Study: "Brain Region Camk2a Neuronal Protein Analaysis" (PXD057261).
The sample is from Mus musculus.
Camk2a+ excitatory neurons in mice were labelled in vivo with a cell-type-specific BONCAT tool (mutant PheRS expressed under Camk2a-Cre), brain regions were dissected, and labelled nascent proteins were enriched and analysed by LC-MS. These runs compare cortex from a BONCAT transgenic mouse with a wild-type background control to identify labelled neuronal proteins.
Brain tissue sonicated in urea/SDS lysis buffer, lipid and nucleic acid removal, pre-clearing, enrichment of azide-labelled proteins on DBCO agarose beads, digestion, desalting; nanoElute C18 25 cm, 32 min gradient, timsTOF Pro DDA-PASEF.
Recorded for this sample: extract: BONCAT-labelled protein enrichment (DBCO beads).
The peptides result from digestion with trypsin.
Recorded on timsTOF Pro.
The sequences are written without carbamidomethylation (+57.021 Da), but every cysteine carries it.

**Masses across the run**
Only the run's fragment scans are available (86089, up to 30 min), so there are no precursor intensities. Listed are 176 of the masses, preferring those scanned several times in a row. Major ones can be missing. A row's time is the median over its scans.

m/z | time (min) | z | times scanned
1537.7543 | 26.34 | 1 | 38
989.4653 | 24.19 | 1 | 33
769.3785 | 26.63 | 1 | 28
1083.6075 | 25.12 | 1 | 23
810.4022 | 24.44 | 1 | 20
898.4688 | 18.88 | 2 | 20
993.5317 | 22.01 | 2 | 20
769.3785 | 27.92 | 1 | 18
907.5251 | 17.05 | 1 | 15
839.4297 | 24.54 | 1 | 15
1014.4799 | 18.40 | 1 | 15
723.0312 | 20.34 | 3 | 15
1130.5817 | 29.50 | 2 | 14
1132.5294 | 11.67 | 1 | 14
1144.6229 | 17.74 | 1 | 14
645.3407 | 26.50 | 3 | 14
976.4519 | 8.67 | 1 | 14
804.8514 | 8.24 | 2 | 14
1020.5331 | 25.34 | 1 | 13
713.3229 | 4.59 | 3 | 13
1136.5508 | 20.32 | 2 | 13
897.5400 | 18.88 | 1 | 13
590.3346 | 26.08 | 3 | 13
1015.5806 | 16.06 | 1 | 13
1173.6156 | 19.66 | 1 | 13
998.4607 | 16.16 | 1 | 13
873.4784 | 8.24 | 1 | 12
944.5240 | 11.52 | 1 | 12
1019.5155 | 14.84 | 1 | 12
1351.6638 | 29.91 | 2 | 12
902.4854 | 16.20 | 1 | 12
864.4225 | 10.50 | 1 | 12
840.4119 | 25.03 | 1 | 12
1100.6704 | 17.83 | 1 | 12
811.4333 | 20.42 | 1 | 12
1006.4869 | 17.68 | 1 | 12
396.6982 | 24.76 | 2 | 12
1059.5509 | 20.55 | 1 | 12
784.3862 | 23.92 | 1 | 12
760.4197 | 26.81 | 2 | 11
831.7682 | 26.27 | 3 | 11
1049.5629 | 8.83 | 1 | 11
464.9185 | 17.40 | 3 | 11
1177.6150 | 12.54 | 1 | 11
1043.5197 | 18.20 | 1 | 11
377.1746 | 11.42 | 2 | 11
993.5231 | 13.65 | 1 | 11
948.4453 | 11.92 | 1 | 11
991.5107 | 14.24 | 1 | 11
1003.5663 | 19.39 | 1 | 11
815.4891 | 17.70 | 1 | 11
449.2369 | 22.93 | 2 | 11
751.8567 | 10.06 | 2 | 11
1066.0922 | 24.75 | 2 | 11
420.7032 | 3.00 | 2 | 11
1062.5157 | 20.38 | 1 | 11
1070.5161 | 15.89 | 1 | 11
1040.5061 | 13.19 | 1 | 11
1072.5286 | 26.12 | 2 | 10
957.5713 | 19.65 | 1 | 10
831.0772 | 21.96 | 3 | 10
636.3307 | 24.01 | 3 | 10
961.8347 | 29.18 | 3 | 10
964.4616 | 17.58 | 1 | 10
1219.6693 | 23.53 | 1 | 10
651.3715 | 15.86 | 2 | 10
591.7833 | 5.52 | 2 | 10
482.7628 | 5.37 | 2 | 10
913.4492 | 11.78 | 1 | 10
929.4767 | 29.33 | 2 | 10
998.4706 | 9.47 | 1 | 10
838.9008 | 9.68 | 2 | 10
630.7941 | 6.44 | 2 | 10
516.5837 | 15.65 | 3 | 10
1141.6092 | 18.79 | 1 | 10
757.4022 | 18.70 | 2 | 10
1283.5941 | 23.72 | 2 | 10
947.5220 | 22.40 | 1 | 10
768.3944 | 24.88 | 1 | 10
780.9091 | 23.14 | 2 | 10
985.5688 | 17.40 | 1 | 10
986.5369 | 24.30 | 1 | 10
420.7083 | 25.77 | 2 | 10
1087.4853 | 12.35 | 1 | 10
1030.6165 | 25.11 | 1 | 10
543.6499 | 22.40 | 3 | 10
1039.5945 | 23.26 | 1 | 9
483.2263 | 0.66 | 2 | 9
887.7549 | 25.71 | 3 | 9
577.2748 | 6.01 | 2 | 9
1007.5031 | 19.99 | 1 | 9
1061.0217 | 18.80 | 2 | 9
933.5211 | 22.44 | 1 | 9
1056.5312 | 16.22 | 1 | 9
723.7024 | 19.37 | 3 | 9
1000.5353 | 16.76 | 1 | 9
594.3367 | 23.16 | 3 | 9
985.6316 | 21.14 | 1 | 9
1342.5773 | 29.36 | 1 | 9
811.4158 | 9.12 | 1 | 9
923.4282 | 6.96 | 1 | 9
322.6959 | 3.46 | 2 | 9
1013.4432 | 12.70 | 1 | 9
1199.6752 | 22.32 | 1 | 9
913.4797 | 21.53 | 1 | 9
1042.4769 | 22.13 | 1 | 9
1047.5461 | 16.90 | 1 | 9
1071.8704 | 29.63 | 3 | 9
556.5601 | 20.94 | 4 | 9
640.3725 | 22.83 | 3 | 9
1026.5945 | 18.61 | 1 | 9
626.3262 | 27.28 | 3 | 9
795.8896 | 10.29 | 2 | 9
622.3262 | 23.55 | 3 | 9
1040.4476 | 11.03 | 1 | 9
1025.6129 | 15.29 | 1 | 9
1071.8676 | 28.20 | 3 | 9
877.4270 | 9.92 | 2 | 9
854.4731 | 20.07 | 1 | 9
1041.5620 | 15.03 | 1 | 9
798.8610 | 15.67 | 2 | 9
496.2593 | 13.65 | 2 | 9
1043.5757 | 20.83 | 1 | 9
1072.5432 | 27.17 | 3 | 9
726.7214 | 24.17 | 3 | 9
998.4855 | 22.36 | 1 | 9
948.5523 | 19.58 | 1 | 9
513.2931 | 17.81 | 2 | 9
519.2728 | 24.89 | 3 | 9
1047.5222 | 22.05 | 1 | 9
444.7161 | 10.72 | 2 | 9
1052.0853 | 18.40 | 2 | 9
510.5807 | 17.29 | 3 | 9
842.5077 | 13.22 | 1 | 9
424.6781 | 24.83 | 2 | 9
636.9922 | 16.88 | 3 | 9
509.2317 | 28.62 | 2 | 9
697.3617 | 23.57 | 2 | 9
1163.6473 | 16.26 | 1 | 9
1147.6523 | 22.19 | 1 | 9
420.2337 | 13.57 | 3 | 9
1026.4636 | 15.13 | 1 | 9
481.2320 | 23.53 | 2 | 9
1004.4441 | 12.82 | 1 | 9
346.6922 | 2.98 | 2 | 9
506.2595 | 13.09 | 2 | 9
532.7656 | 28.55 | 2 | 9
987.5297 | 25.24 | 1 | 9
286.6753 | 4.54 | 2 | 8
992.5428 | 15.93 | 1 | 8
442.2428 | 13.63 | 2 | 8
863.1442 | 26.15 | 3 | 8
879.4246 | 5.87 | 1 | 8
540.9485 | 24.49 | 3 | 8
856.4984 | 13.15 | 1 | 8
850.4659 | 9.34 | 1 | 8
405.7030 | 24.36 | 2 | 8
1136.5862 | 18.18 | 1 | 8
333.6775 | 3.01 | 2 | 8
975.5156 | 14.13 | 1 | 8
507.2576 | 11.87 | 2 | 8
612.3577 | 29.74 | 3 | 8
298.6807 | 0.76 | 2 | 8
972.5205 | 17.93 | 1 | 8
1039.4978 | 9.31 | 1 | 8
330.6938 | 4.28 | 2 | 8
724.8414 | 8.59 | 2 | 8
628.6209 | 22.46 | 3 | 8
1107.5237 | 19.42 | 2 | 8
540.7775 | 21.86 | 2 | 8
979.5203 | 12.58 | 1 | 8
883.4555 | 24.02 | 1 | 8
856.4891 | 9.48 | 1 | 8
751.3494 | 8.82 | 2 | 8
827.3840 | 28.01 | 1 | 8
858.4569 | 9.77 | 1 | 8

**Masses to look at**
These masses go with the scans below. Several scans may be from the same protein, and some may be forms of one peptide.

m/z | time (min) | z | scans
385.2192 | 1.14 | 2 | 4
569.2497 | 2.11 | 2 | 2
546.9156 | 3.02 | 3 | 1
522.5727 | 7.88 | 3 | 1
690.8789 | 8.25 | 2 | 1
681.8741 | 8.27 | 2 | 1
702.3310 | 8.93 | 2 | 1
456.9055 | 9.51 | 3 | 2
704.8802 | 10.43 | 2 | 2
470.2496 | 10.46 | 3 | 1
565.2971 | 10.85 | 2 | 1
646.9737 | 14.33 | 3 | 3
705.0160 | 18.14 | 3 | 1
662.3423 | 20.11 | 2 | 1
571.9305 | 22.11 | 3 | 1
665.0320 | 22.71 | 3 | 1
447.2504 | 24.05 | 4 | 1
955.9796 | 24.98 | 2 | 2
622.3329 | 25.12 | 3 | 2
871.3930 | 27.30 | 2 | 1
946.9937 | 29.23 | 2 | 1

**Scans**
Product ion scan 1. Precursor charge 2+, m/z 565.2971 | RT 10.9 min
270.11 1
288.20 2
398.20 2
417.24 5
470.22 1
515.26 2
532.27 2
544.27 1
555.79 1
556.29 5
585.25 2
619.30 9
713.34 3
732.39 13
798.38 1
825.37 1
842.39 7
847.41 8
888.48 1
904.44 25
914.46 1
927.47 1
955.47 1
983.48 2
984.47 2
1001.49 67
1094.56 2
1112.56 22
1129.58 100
Peptide: KPGDLSDELR, very strong
Matched peaks:
ion	m/z
p	1129.58
y9	1001.49
y8	904.44
y6	732.39
y5	619.30
y7	847.41
b8	842.39
y3	417.24
p-H2O^2	556.29
b7	713.34
internal PGDLSD	585.25
y2	288.20
y4	532.27
y9-H2O	983.48
y9-NH3	984.47
b4	398.20
internal PGDLS	470.22
b9	955.47
internal PGD	270.11
b8-NH3	825.37

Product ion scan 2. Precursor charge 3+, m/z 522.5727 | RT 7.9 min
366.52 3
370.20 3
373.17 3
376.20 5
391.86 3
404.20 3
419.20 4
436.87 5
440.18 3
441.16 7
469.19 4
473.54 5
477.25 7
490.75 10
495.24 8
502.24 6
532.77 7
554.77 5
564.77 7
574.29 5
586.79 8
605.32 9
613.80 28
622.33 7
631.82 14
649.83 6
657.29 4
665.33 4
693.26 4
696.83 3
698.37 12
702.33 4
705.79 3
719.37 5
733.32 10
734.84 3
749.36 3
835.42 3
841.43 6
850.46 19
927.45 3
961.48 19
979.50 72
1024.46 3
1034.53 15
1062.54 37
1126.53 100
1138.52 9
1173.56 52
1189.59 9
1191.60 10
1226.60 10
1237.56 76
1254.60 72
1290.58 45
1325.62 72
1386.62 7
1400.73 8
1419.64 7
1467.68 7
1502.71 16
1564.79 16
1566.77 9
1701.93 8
Peptide: [Glu->pyro-Glu]-EEAQM[Oxidation]EVEQYRR, weak
Matched peaks:
ion	m/z
y8	1126.53
y9-NH3	1237.56
y10	1325.62
y9	1254.60
y7	979.50
y8-CH4SO	1062.54
y6	850.46
y7-H2O	961.48
y4-NH3	605.32
y3-NH3	477.25
y8-H2O^2	554.77
y5^2	376.20
b4	440.18

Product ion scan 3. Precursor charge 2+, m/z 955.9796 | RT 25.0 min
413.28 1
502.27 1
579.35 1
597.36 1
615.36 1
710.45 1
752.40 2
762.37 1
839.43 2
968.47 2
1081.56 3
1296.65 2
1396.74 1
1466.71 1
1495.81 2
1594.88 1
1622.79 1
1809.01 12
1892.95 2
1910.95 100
Peptide: [Formyl]-IFVGGIKEDTEEYNLR, very weak
Matched peaks:
ion	m/z
p	1910.95
y13^2	762.37
y14	1622.79
y12	1466.71
b5	502.27

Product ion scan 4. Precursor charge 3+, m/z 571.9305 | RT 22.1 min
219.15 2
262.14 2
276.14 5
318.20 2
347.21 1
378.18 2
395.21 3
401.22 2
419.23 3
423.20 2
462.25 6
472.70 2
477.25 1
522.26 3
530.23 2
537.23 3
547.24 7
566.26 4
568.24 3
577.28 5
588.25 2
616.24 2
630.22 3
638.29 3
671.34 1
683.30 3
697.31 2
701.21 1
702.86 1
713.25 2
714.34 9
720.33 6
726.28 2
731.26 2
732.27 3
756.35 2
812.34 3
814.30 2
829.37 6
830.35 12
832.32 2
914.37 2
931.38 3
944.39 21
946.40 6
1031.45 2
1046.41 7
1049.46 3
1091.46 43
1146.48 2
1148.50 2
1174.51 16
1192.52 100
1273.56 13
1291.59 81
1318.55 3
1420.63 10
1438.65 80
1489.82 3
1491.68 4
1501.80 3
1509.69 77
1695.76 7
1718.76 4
Peptide: GFAFVTFDDHDTVDK, very strong
Matched peaks:
ion	m/z
y10	1192.52
y11	1291.59
y12	1438.65
y13	1509.69
y9	1091.46
y8	944.39
y10-H2O	1174.51
y11-H2O	1273.56
y12-H2O	1420.63
y6	714.34
y7	829.37
y4	462.25
b3	276.14
y5	577.28
p-NH3^3	566.26
y13-H2O	1491.68
a4	395.21
y7-NH3	812.34
b5	522.26
y9-H2O^2	537.23
y6-NH3	697.31
y2	262.14
b4	423.20
y8^2	472.70
y10-NH3^2	588.25

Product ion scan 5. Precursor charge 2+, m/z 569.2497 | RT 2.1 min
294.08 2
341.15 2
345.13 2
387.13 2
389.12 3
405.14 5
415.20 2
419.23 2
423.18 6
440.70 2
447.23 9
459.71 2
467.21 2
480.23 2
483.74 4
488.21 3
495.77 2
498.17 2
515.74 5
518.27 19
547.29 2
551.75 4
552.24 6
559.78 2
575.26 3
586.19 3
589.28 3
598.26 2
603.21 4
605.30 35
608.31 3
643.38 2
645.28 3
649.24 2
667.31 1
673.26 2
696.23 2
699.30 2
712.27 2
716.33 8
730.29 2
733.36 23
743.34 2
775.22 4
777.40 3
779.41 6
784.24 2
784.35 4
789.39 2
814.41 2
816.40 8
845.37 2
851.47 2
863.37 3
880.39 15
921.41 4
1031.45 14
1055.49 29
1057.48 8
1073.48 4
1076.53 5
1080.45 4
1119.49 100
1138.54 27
Peptide: QEM[Oxidation]QSAGSQR, very strong
Matched peaks:
ion	m/z
y6	605.30
y7	733.36
y5	518.27
y8	880.39
y4	447.23
y7-NH3	716.33
y8-CH4SO	816.40
b3	405.14
b5-NH3	603.21
y8-NH3	863.37
b7-H2O	730.29
b6-H2O	673.26
b3-H2O	387.13
y8^2	440.70

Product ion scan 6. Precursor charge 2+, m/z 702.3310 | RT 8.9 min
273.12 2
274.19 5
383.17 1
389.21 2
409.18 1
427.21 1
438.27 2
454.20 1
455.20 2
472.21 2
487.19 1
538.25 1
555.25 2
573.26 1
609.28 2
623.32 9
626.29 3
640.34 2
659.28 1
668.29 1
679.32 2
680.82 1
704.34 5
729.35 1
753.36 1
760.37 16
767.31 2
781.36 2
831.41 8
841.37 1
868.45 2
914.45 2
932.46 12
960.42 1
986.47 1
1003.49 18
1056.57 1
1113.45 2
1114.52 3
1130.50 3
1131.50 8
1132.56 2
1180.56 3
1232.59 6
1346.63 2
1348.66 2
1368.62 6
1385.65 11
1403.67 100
Peptide: GNTQATAHSFDVR, strong
Matched peaks:
ion	m/z
p	1403.67
y9	1003.49
y6	760.37
y8	932.46
y5	623.32
y7	831.41
y11	1232.59
y2	274.19
b11	1130.50
b7-H2O	626.29
y10-NH3	1114.52
y12	1346.63
y8-H2O	914.45
b6-H2O	555.25
b8	781.36
b5-NH3	455.20
y3	389.21
b5	472.21
b3	273.12
b11-NH3	1113.45
a8	753.36
y9-NH3	986.47
b6	573.26
internal HSFD	487.19
b5-H2O	454.20
b4-H2O	383.17

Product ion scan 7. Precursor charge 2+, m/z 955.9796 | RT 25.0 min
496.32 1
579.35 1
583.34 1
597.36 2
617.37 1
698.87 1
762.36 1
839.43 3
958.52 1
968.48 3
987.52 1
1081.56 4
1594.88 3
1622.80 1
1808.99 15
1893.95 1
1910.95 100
Peptide: [Formyl]-IFVGGIKEDTEEYNLR, very weak
Matched peaks:
ion	m/z
p	1910.95
y13^2	762.36
y14	1622.80
b9	987.52

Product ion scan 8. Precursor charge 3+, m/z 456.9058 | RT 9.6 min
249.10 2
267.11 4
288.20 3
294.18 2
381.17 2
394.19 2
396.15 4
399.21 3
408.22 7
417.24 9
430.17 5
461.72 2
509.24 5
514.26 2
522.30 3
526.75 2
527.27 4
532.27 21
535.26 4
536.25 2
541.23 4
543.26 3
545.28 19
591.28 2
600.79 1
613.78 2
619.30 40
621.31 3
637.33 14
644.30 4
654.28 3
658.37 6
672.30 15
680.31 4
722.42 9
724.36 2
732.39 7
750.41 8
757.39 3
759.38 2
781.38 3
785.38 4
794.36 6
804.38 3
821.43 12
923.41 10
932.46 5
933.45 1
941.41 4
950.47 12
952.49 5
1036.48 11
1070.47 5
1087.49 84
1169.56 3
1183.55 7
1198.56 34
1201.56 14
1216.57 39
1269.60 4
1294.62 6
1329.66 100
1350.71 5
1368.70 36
Peptide: unknown

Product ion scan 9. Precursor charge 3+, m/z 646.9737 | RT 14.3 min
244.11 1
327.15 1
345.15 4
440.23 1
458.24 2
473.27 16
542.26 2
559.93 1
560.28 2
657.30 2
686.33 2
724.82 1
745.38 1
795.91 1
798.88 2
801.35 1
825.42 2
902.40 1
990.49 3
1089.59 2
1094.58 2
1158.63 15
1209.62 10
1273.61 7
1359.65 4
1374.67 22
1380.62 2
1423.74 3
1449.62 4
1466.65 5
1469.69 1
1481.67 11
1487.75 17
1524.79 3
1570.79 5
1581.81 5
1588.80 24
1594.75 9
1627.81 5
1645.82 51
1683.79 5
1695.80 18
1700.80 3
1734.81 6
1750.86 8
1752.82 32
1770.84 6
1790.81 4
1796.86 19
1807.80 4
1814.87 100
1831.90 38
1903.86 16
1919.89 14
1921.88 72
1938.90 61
Peptide: WGTLTDCVVM[Dioxidation]RDPQTK, weak
Matched peaks:
ion	m/z
p	1938.90
y15	1752.82
y14	1695.80
y4	473.27
y12	1481.67
y13	1594.75
y15-H2O	1734.81
b12	1466.65
b3	345.15
y11	1380.62
b4	458.24
b2	244.11
b4-H2O	440.23
b12-H2O^2	724.82

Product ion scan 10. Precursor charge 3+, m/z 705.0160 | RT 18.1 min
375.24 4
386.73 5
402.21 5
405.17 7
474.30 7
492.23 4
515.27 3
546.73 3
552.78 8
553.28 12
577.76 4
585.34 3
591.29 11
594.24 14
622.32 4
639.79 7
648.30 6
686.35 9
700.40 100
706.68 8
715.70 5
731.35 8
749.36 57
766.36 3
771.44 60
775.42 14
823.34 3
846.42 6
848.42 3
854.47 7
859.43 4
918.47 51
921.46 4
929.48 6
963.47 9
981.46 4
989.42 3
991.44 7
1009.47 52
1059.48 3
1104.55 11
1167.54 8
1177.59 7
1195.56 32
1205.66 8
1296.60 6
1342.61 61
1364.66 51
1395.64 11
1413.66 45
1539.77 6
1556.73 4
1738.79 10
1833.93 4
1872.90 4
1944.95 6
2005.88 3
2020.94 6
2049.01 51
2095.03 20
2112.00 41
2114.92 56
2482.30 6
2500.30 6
Peptide: RSTM[Oxidation]VGTPYWM[Oxidation]APEVVTR, very strong
Matched peaks:
ion	m/z
y6	700.40
b11	1342.61
y7	771.44
b7	749.36
b9	1009.47
y8	918.47
y11	1364.66
b10	1195.56
b12-H2O	1395.64
y9	1104.55
b5	591.29
b15	1738.79
b7-H2O	731.35
y9^2	552.78
y4	474.30
y8-CH4SO	854.47
b6	648.30
b8	846.42
y3	375.24
b4	492.23
y5-H2O	585.34

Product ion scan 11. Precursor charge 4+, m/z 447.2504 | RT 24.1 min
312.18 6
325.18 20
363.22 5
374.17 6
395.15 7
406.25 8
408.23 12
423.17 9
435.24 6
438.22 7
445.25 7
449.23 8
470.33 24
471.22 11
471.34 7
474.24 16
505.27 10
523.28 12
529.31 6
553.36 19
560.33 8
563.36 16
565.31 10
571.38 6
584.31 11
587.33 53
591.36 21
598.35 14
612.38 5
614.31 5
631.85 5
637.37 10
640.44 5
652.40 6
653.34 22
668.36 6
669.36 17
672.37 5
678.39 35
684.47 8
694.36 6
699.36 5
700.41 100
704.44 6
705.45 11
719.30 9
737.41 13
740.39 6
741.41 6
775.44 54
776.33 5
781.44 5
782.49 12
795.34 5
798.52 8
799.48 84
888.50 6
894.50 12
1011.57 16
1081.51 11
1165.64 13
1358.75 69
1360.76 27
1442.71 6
Peptide: GIEKPPFELPDFIKR, strong
Matched peaks:
ion	m/z
y11	1358.75
y6	775.44
y5	678.39
y4	563.36
b9	1011.57

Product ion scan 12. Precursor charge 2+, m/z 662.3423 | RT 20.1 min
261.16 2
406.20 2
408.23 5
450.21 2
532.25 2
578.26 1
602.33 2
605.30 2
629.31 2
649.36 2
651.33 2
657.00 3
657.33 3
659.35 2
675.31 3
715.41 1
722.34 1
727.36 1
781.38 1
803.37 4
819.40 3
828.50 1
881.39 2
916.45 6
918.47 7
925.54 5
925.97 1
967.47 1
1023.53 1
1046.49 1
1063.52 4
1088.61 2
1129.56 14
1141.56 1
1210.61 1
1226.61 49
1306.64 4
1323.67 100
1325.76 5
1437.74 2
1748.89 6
Peptide: PPPNPGDQIFNK, very strong
Matched peaks:
ion	m/z
p	1323.67
y11	1226.61
y10	1129.56
y8	918.47
b9	916.45
y3	408.23
b10	1063.52
b8	803.37
b7	675.31
y5	649.36
y11-NH3^2	605.30
b4	406.20
y2	261.16
internal PPNPGD	578.26
b10-NH3	1046.49

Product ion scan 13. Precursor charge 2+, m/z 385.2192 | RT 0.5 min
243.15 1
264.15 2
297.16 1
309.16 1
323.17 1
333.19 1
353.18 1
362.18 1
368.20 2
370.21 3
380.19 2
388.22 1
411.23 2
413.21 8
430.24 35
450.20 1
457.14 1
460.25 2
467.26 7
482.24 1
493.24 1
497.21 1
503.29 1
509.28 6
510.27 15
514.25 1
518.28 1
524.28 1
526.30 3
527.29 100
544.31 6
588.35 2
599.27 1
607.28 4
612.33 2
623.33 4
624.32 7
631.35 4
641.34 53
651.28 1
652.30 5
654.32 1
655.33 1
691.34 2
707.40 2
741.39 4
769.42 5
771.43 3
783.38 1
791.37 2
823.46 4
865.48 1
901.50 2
Peptide: KNPPSAR, strong
Matched peaks:
ion	m/z
y5	527.29
y6	641.34
y4	430.24
y5-NH3	510.27
y4-NH3	413.21
y6-NH3	624.32
y5-H2O	509.28
y6-H2O	623.33
y5^2	264.15
b5	524.28
internal NPP	309.16
b3-NH3	323.17
b2	243.15
y3	333.19
internal PPSA	353.18

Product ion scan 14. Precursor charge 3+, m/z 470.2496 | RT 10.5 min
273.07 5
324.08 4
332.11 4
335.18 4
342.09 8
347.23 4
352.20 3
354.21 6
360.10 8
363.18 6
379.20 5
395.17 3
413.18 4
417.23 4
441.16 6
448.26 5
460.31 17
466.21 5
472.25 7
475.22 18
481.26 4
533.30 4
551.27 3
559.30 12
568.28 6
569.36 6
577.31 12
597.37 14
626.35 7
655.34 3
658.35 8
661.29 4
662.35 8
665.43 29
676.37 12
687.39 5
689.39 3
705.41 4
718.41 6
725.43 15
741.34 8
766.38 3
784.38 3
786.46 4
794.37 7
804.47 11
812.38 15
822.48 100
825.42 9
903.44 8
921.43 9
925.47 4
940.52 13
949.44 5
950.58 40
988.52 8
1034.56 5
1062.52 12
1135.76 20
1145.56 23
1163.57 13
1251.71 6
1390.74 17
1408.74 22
Peptide: [Formyl]-EDSVKPGAHLTVK, strong
Matched peaks:
ion	m/z
y8	822.48
y9	950.58
b11-H2O	1145.56
p	1408.74
b9^2	475.22
y4	460.31
b8	812.38
y7	725.43
y5	597.37
b11	1163.57
b10	1062.52
internal PGAHLT	577.31
y8-H2O	804.47
b3-H2O	342.09
b7	741.34
b3	360.10
b8-H2O	794.37
y12^2	626.35
y12	1251.71
y7-H2O^2	354.21
b4-H2O	441.16
b9-H2O^2	466.21
b9	949.44
b2	273.07
y3	347.23
a3	332.11
a8	784.38

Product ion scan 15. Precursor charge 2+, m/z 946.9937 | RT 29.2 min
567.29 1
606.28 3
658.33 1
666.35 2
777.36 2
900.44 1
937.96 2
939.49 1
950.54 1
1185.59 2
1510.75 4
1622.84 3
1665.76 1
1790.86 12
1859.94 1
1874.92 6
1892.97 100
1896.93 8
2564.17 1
Peptide: [Formyl]-KNPQAVLDVLEFYNSK, very weak; or K[Formyl]NPQAVLDVLEFYNSK, very weak
The peaks do not settle the modification site.
Matched peaks for the leading candidate:
ion	m/z
p	1892.97
y14	1622.84
b6	666.35
y7	900.44

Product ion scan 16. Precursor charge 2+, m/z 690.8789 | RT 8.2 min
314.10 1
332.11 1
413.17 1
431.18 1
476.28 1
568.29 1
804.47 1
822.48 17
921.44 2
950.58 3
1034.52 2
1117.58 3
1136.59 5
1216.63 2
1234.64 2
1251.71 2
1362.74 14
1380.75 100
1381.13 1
Relative to scan 14, this peptide measures about 27.98 Da lighter. The peaks in common include scan 14's y8, y9 and y12. Shifted by that mass: that scan's b9 to 921.44, b10 to 1034.52.
Peptide: EDSVKPGAHLTVK, very strong
Matched peaks:
ion	m/z
p	1380.75
y8	822.48
y9	950.58
b12	1234.64
b12-H2O	1216.63
b10	1034.52
y12	1251.71
b9	921.44
b3	332.11
b4-H2O	413.17
y8-H2O	804.47
b11^2	568.29
b3-H2O	314.10
b4	431.18

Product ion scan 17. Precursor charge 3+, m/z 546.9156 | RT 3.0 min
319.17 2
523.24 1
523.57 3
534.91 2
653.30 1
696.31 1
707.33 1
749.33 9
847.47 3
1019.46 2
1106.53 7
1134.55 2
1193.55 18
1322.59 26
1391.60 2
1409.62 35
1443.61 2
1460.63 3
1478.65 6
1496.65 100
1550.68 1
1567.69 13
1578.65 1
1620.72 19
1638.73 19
Peptide: AASSESSGDREKDSGR, strong
Matched peaks:
ion	m/z
y14	1496.65
y13	1409.62
y12	1322.59
p	1638.73
y11	1193.55
y15	1567.69
y10	1106.53
y14-H2O	1478.65
y13-H2O	1391.60
y3	319.17
y13-H2O^2	696.31
y15-NH3	1550.68

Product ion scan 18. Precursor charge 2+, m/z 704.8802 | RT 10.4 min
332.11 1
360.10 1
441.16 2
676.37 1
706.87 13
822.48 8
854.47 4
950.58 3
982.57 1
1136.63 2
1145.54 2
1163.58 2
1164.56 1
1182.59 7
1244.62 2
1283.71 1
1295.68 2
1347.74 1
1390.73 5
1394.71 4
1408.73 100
Peptide: [Formyl]-EDSVKPGAHLTVK, very weak; or EDS[Formyl]VKPGAHLTVK, very weak
The peaks do not settle the modification site.
Matched peaks for the leading candidate:
ion	m/z
y8	822.48
y9	950.58
b11-H2O	1145.54
b11	1163.58
b4-H2O	441.16
b12-H2O	1244.62
a3	332.11
b3	360.10

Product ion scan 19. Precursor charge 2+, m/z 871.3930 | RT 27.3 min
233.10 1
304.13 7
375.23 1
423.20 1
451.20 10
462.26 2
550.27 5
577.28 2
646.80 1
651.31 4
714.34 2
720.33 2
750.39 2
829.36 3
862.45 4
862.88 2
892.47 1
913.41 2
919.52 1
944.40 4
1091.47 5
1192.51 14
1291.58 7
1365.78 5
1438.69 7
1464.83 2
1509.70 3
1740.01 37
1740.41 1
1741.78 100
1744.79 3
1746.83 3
Relative to scan 4, this peptide measures about 28.00 Da heavier. Shared peaks include that scan's y5, y6, y7, y8, y9, y10, y11 and y13. Moved by the same mass: that scan's b4 to 451.20, b5 to 550.27.
Peptide: [Formyl]-GFAFVTFDDHDTVDK, strong
Matched peaks:
ion	m/z
y10	1192.51
b4	451.20
y11	1291.58
b3	304.13
y9	1091.47
b5	550.27
b6	651.31
y8	944.40
y13	1509.70
y7	829.36
y6	714.34
y4	462.26
b8	913.41
p-NH3^2	862.88
y5	577.28
b2	233.10
a4	423.20

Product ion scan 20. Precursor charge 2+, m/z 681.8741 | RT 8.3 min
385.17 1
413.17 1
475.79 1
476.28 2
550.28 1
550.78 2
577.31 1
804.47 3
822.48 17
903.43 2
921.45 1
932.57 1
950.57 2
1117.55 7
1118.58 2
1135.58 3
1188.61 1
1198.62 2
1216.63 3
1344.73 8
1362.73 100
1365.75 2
Peptide: [Glu->pyro-Glu]-EDSVKPGAHLTVK, very weak
Matched peaks:
ion	m/z
p	1362.73
y8	822.48
y8-H2O	804.47
b12	1216.63
b9	903.43
b12-H2O	1198.62
y9	950.57
y9^2	475.79
b11-H2O^2	550.28
b4	413.17
a4	385.17
internal PGAHLT	577.31
y9-H2O	932.57

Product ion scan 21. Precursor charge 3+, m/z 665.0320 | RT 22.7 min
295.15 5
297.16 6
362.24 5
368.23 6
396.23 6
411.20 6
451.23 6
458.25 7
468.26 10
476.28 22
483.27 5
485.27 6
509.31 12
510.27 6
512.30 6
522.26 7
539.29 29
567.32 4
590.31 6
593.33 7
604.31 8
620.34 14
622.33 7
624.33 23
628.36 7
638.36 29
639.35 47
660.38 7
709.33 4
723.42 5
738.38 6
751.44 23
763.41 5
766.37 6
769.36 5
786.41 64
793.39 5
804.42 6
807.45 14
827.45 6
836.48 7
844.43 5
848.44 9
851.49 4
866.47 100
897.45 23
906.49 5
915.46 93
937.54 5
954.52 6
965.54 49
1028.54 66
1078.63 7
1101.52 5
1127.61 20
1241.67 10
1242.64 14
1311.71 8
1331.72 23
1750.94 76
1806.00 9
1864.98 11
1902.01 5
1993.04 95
Peptide: KNPQAVLDVLEFYNSKK, very strong
Matched peaks:
ion	m/z
b8	866.47
y7	915.46
y15	1750.94
y8	1028.54
y6	786.41
b9	965.54
y5	639.35
b6	638.36
b5	539.29
internal PQAVLD	624.33
b7	751.44
y7-H2O	897.45
y4	476.28
y9	1127.61
y10	1242.64
b6-H2O	620.34
internal PQAVL	509.31
y16	1864.98
b4	468.26
y5-NH3	622.33
b5-NH3	522.26
b10	1078.63
internal PQAV	396.23
internal NPQA	411.20
b4-NH3	451.23
y14^2	827.45
internal PQA	297.16
b9^2	483.27
a9	937.54
y3	362.24

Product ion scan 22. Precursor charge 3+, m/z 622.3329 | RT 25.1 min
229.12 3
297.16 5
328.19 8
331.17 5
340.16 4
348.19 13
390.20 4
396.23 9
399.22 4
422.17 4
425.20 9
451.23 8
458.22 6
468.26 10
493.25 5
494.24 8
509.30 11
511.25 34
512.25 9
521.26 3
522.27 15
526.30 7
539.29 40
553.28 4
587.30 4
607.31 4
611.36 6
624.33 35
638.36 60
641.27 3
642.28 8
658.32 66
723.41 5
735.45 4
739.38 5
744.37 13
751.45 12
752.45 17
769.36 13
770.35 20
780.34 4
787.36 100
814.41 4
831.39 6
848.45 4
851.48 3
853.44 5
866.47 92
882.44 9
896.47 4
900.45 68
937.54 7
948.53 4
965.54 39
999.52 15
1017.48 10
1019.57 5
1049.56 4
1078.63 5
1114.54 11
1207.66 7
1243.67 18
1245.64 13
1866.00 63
Compared with scan 21, the neutral mass is about 128.10 Da lighter. Recurring here: that scan's b4, b5, b6, b7, b8, b9 and b10. Moved by the same mass: that scan's y4 to 348.19 (y3 here), y5 to 511.25 (y4 here), y6 to 658.32 (y5 here), y7 to 787.36 (y6 here), y8 to 900.45 (y7 here).
Peptide: KNPQAVLDVLEFYNSK, very strong
Matched peaks:
ion	m/z
y6	787.36
b8	866.47
y7	900.45
y5	658.32
b6	638.36
b5	539.29
b9	965.54
y4	511.25
b5-NH3	522.27
y8	999.52
y3	348.19
y6-H2O	769.36
b7	751.45
y9	1114.54
b4	468.26
y7-H2O	882.44
internal PQAV	396.23
internal VLD	328.19
b4-NH3	451.23
a9	937.54
y3-NH3	331.17
b10	1078.63
internal PQA	297.16
internal AVLD	399.22
internal NPQ	340.16
internal LEF	390.20
internal LD	229.12

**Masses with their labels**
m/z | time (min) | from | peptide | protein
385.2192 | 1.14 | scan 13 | KNPPSAR | Mapre3
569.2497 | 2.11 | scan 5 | QEM[Oxidation]QSAGSQR | Hnrnpa3
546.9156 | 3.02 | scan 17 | AASSESSGDREKDSGR | Sf3b2
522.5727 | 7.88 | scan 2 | [Glu->pyro-Glu]-EEAQM[Oxidation]EVEQYRR (only a guess) | Atp6v1g2, if the peptide is right
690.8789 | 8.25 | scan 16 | EDSVKPGAHLTVK | Hnrnpa3
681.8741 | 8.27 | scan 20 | [Glu->pyro-Glu]-EDSVKPGAHLTVK (only a guess) | Hnrnpa3, if the peptide is right
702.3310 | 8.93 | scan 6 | GNTQATAHSFDVR | Odr4
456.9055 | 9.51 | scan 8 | unlabelled | -
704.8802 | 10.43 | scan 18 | [Formyl]-EDSVKPGAHLTVK (only a guess) | Hnrnpa3, if the peptide is right
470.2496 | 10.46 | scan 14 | [Formyl]-EDSVKPGAHLTVK | Hnrnpa3
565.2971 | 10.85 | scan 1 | KPGDLSDELR | Sf3b2
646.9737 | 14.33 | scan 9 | WGTLTDCVVM[Dioxidation]RDPQTK (only a guess) | Hnrnpa3, if the peptide is right
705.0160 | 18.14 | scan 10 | RSTM[Oxidation]VGTPYWM[Oxidation]APEVVTR | Pak1 (or a close relative)
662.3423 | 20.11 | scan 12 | PPPNPGDQIFNK | Mapre3
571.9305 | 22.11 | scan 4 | GFAFVTFDDHDTVDK | Hnrnpa3
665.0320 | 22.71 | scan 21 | KNPQAVLDVLEFYNSKK | Pak1
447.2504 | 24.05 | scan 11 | GIEKPPFELPDFIKR | Sf3b2
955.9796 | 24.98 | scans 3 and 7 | [Formyl]-IFVGGIKEDTEEYNLR (only a guess) | Hnrnpa3, if the peptide is right
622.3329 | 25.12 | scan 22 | KNPQAVLDVLEFYNSK | Pak1
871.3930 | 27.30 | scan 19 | [Formyl]-GFAFVTFDDHDTVDK | Hnrnpa3
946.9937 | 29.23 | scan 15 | [Formyl]-KNPQAVLDVLEFYNSK (only a guess) | Pak1, if the peptide is right

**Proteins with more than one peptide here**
- Scans 1, 11 and 17: 3 peptides of Splicing factor 3B subunit 2 (Sf3b2, Q3UJB0). These scans cover residues 324-339, 499-513 and 588-597 of its 878 residues.
- Scans 4, 5, 14, 16 and 19: 3 peptides of Heterogeneous nuclear ribonucleoprotein A3 (Hnrnpa3, Q8BG05). These scans cover residues 114-126, 168-182 and 205-214 of its 379 residues. Scans 3, 7, 9, 18 and 20 may belong here too.
- Scans 10, 21 and 22: 3 peptides of Serine/threonine-protein kinase PAK 1 (Pak1, O88643). These scans cover residues 119-135 and 421-438 of its 545 residues. 1 of the peptides could also come from a close relative. Scan 15 may belong here too.
- Scans 12 and 13: 2 peptides of Microtubule-associated protein RP/EB family member 3 (Mapre3, Q6PER3). These scans cover residues 137-148 and 186-192 of its 281 residues.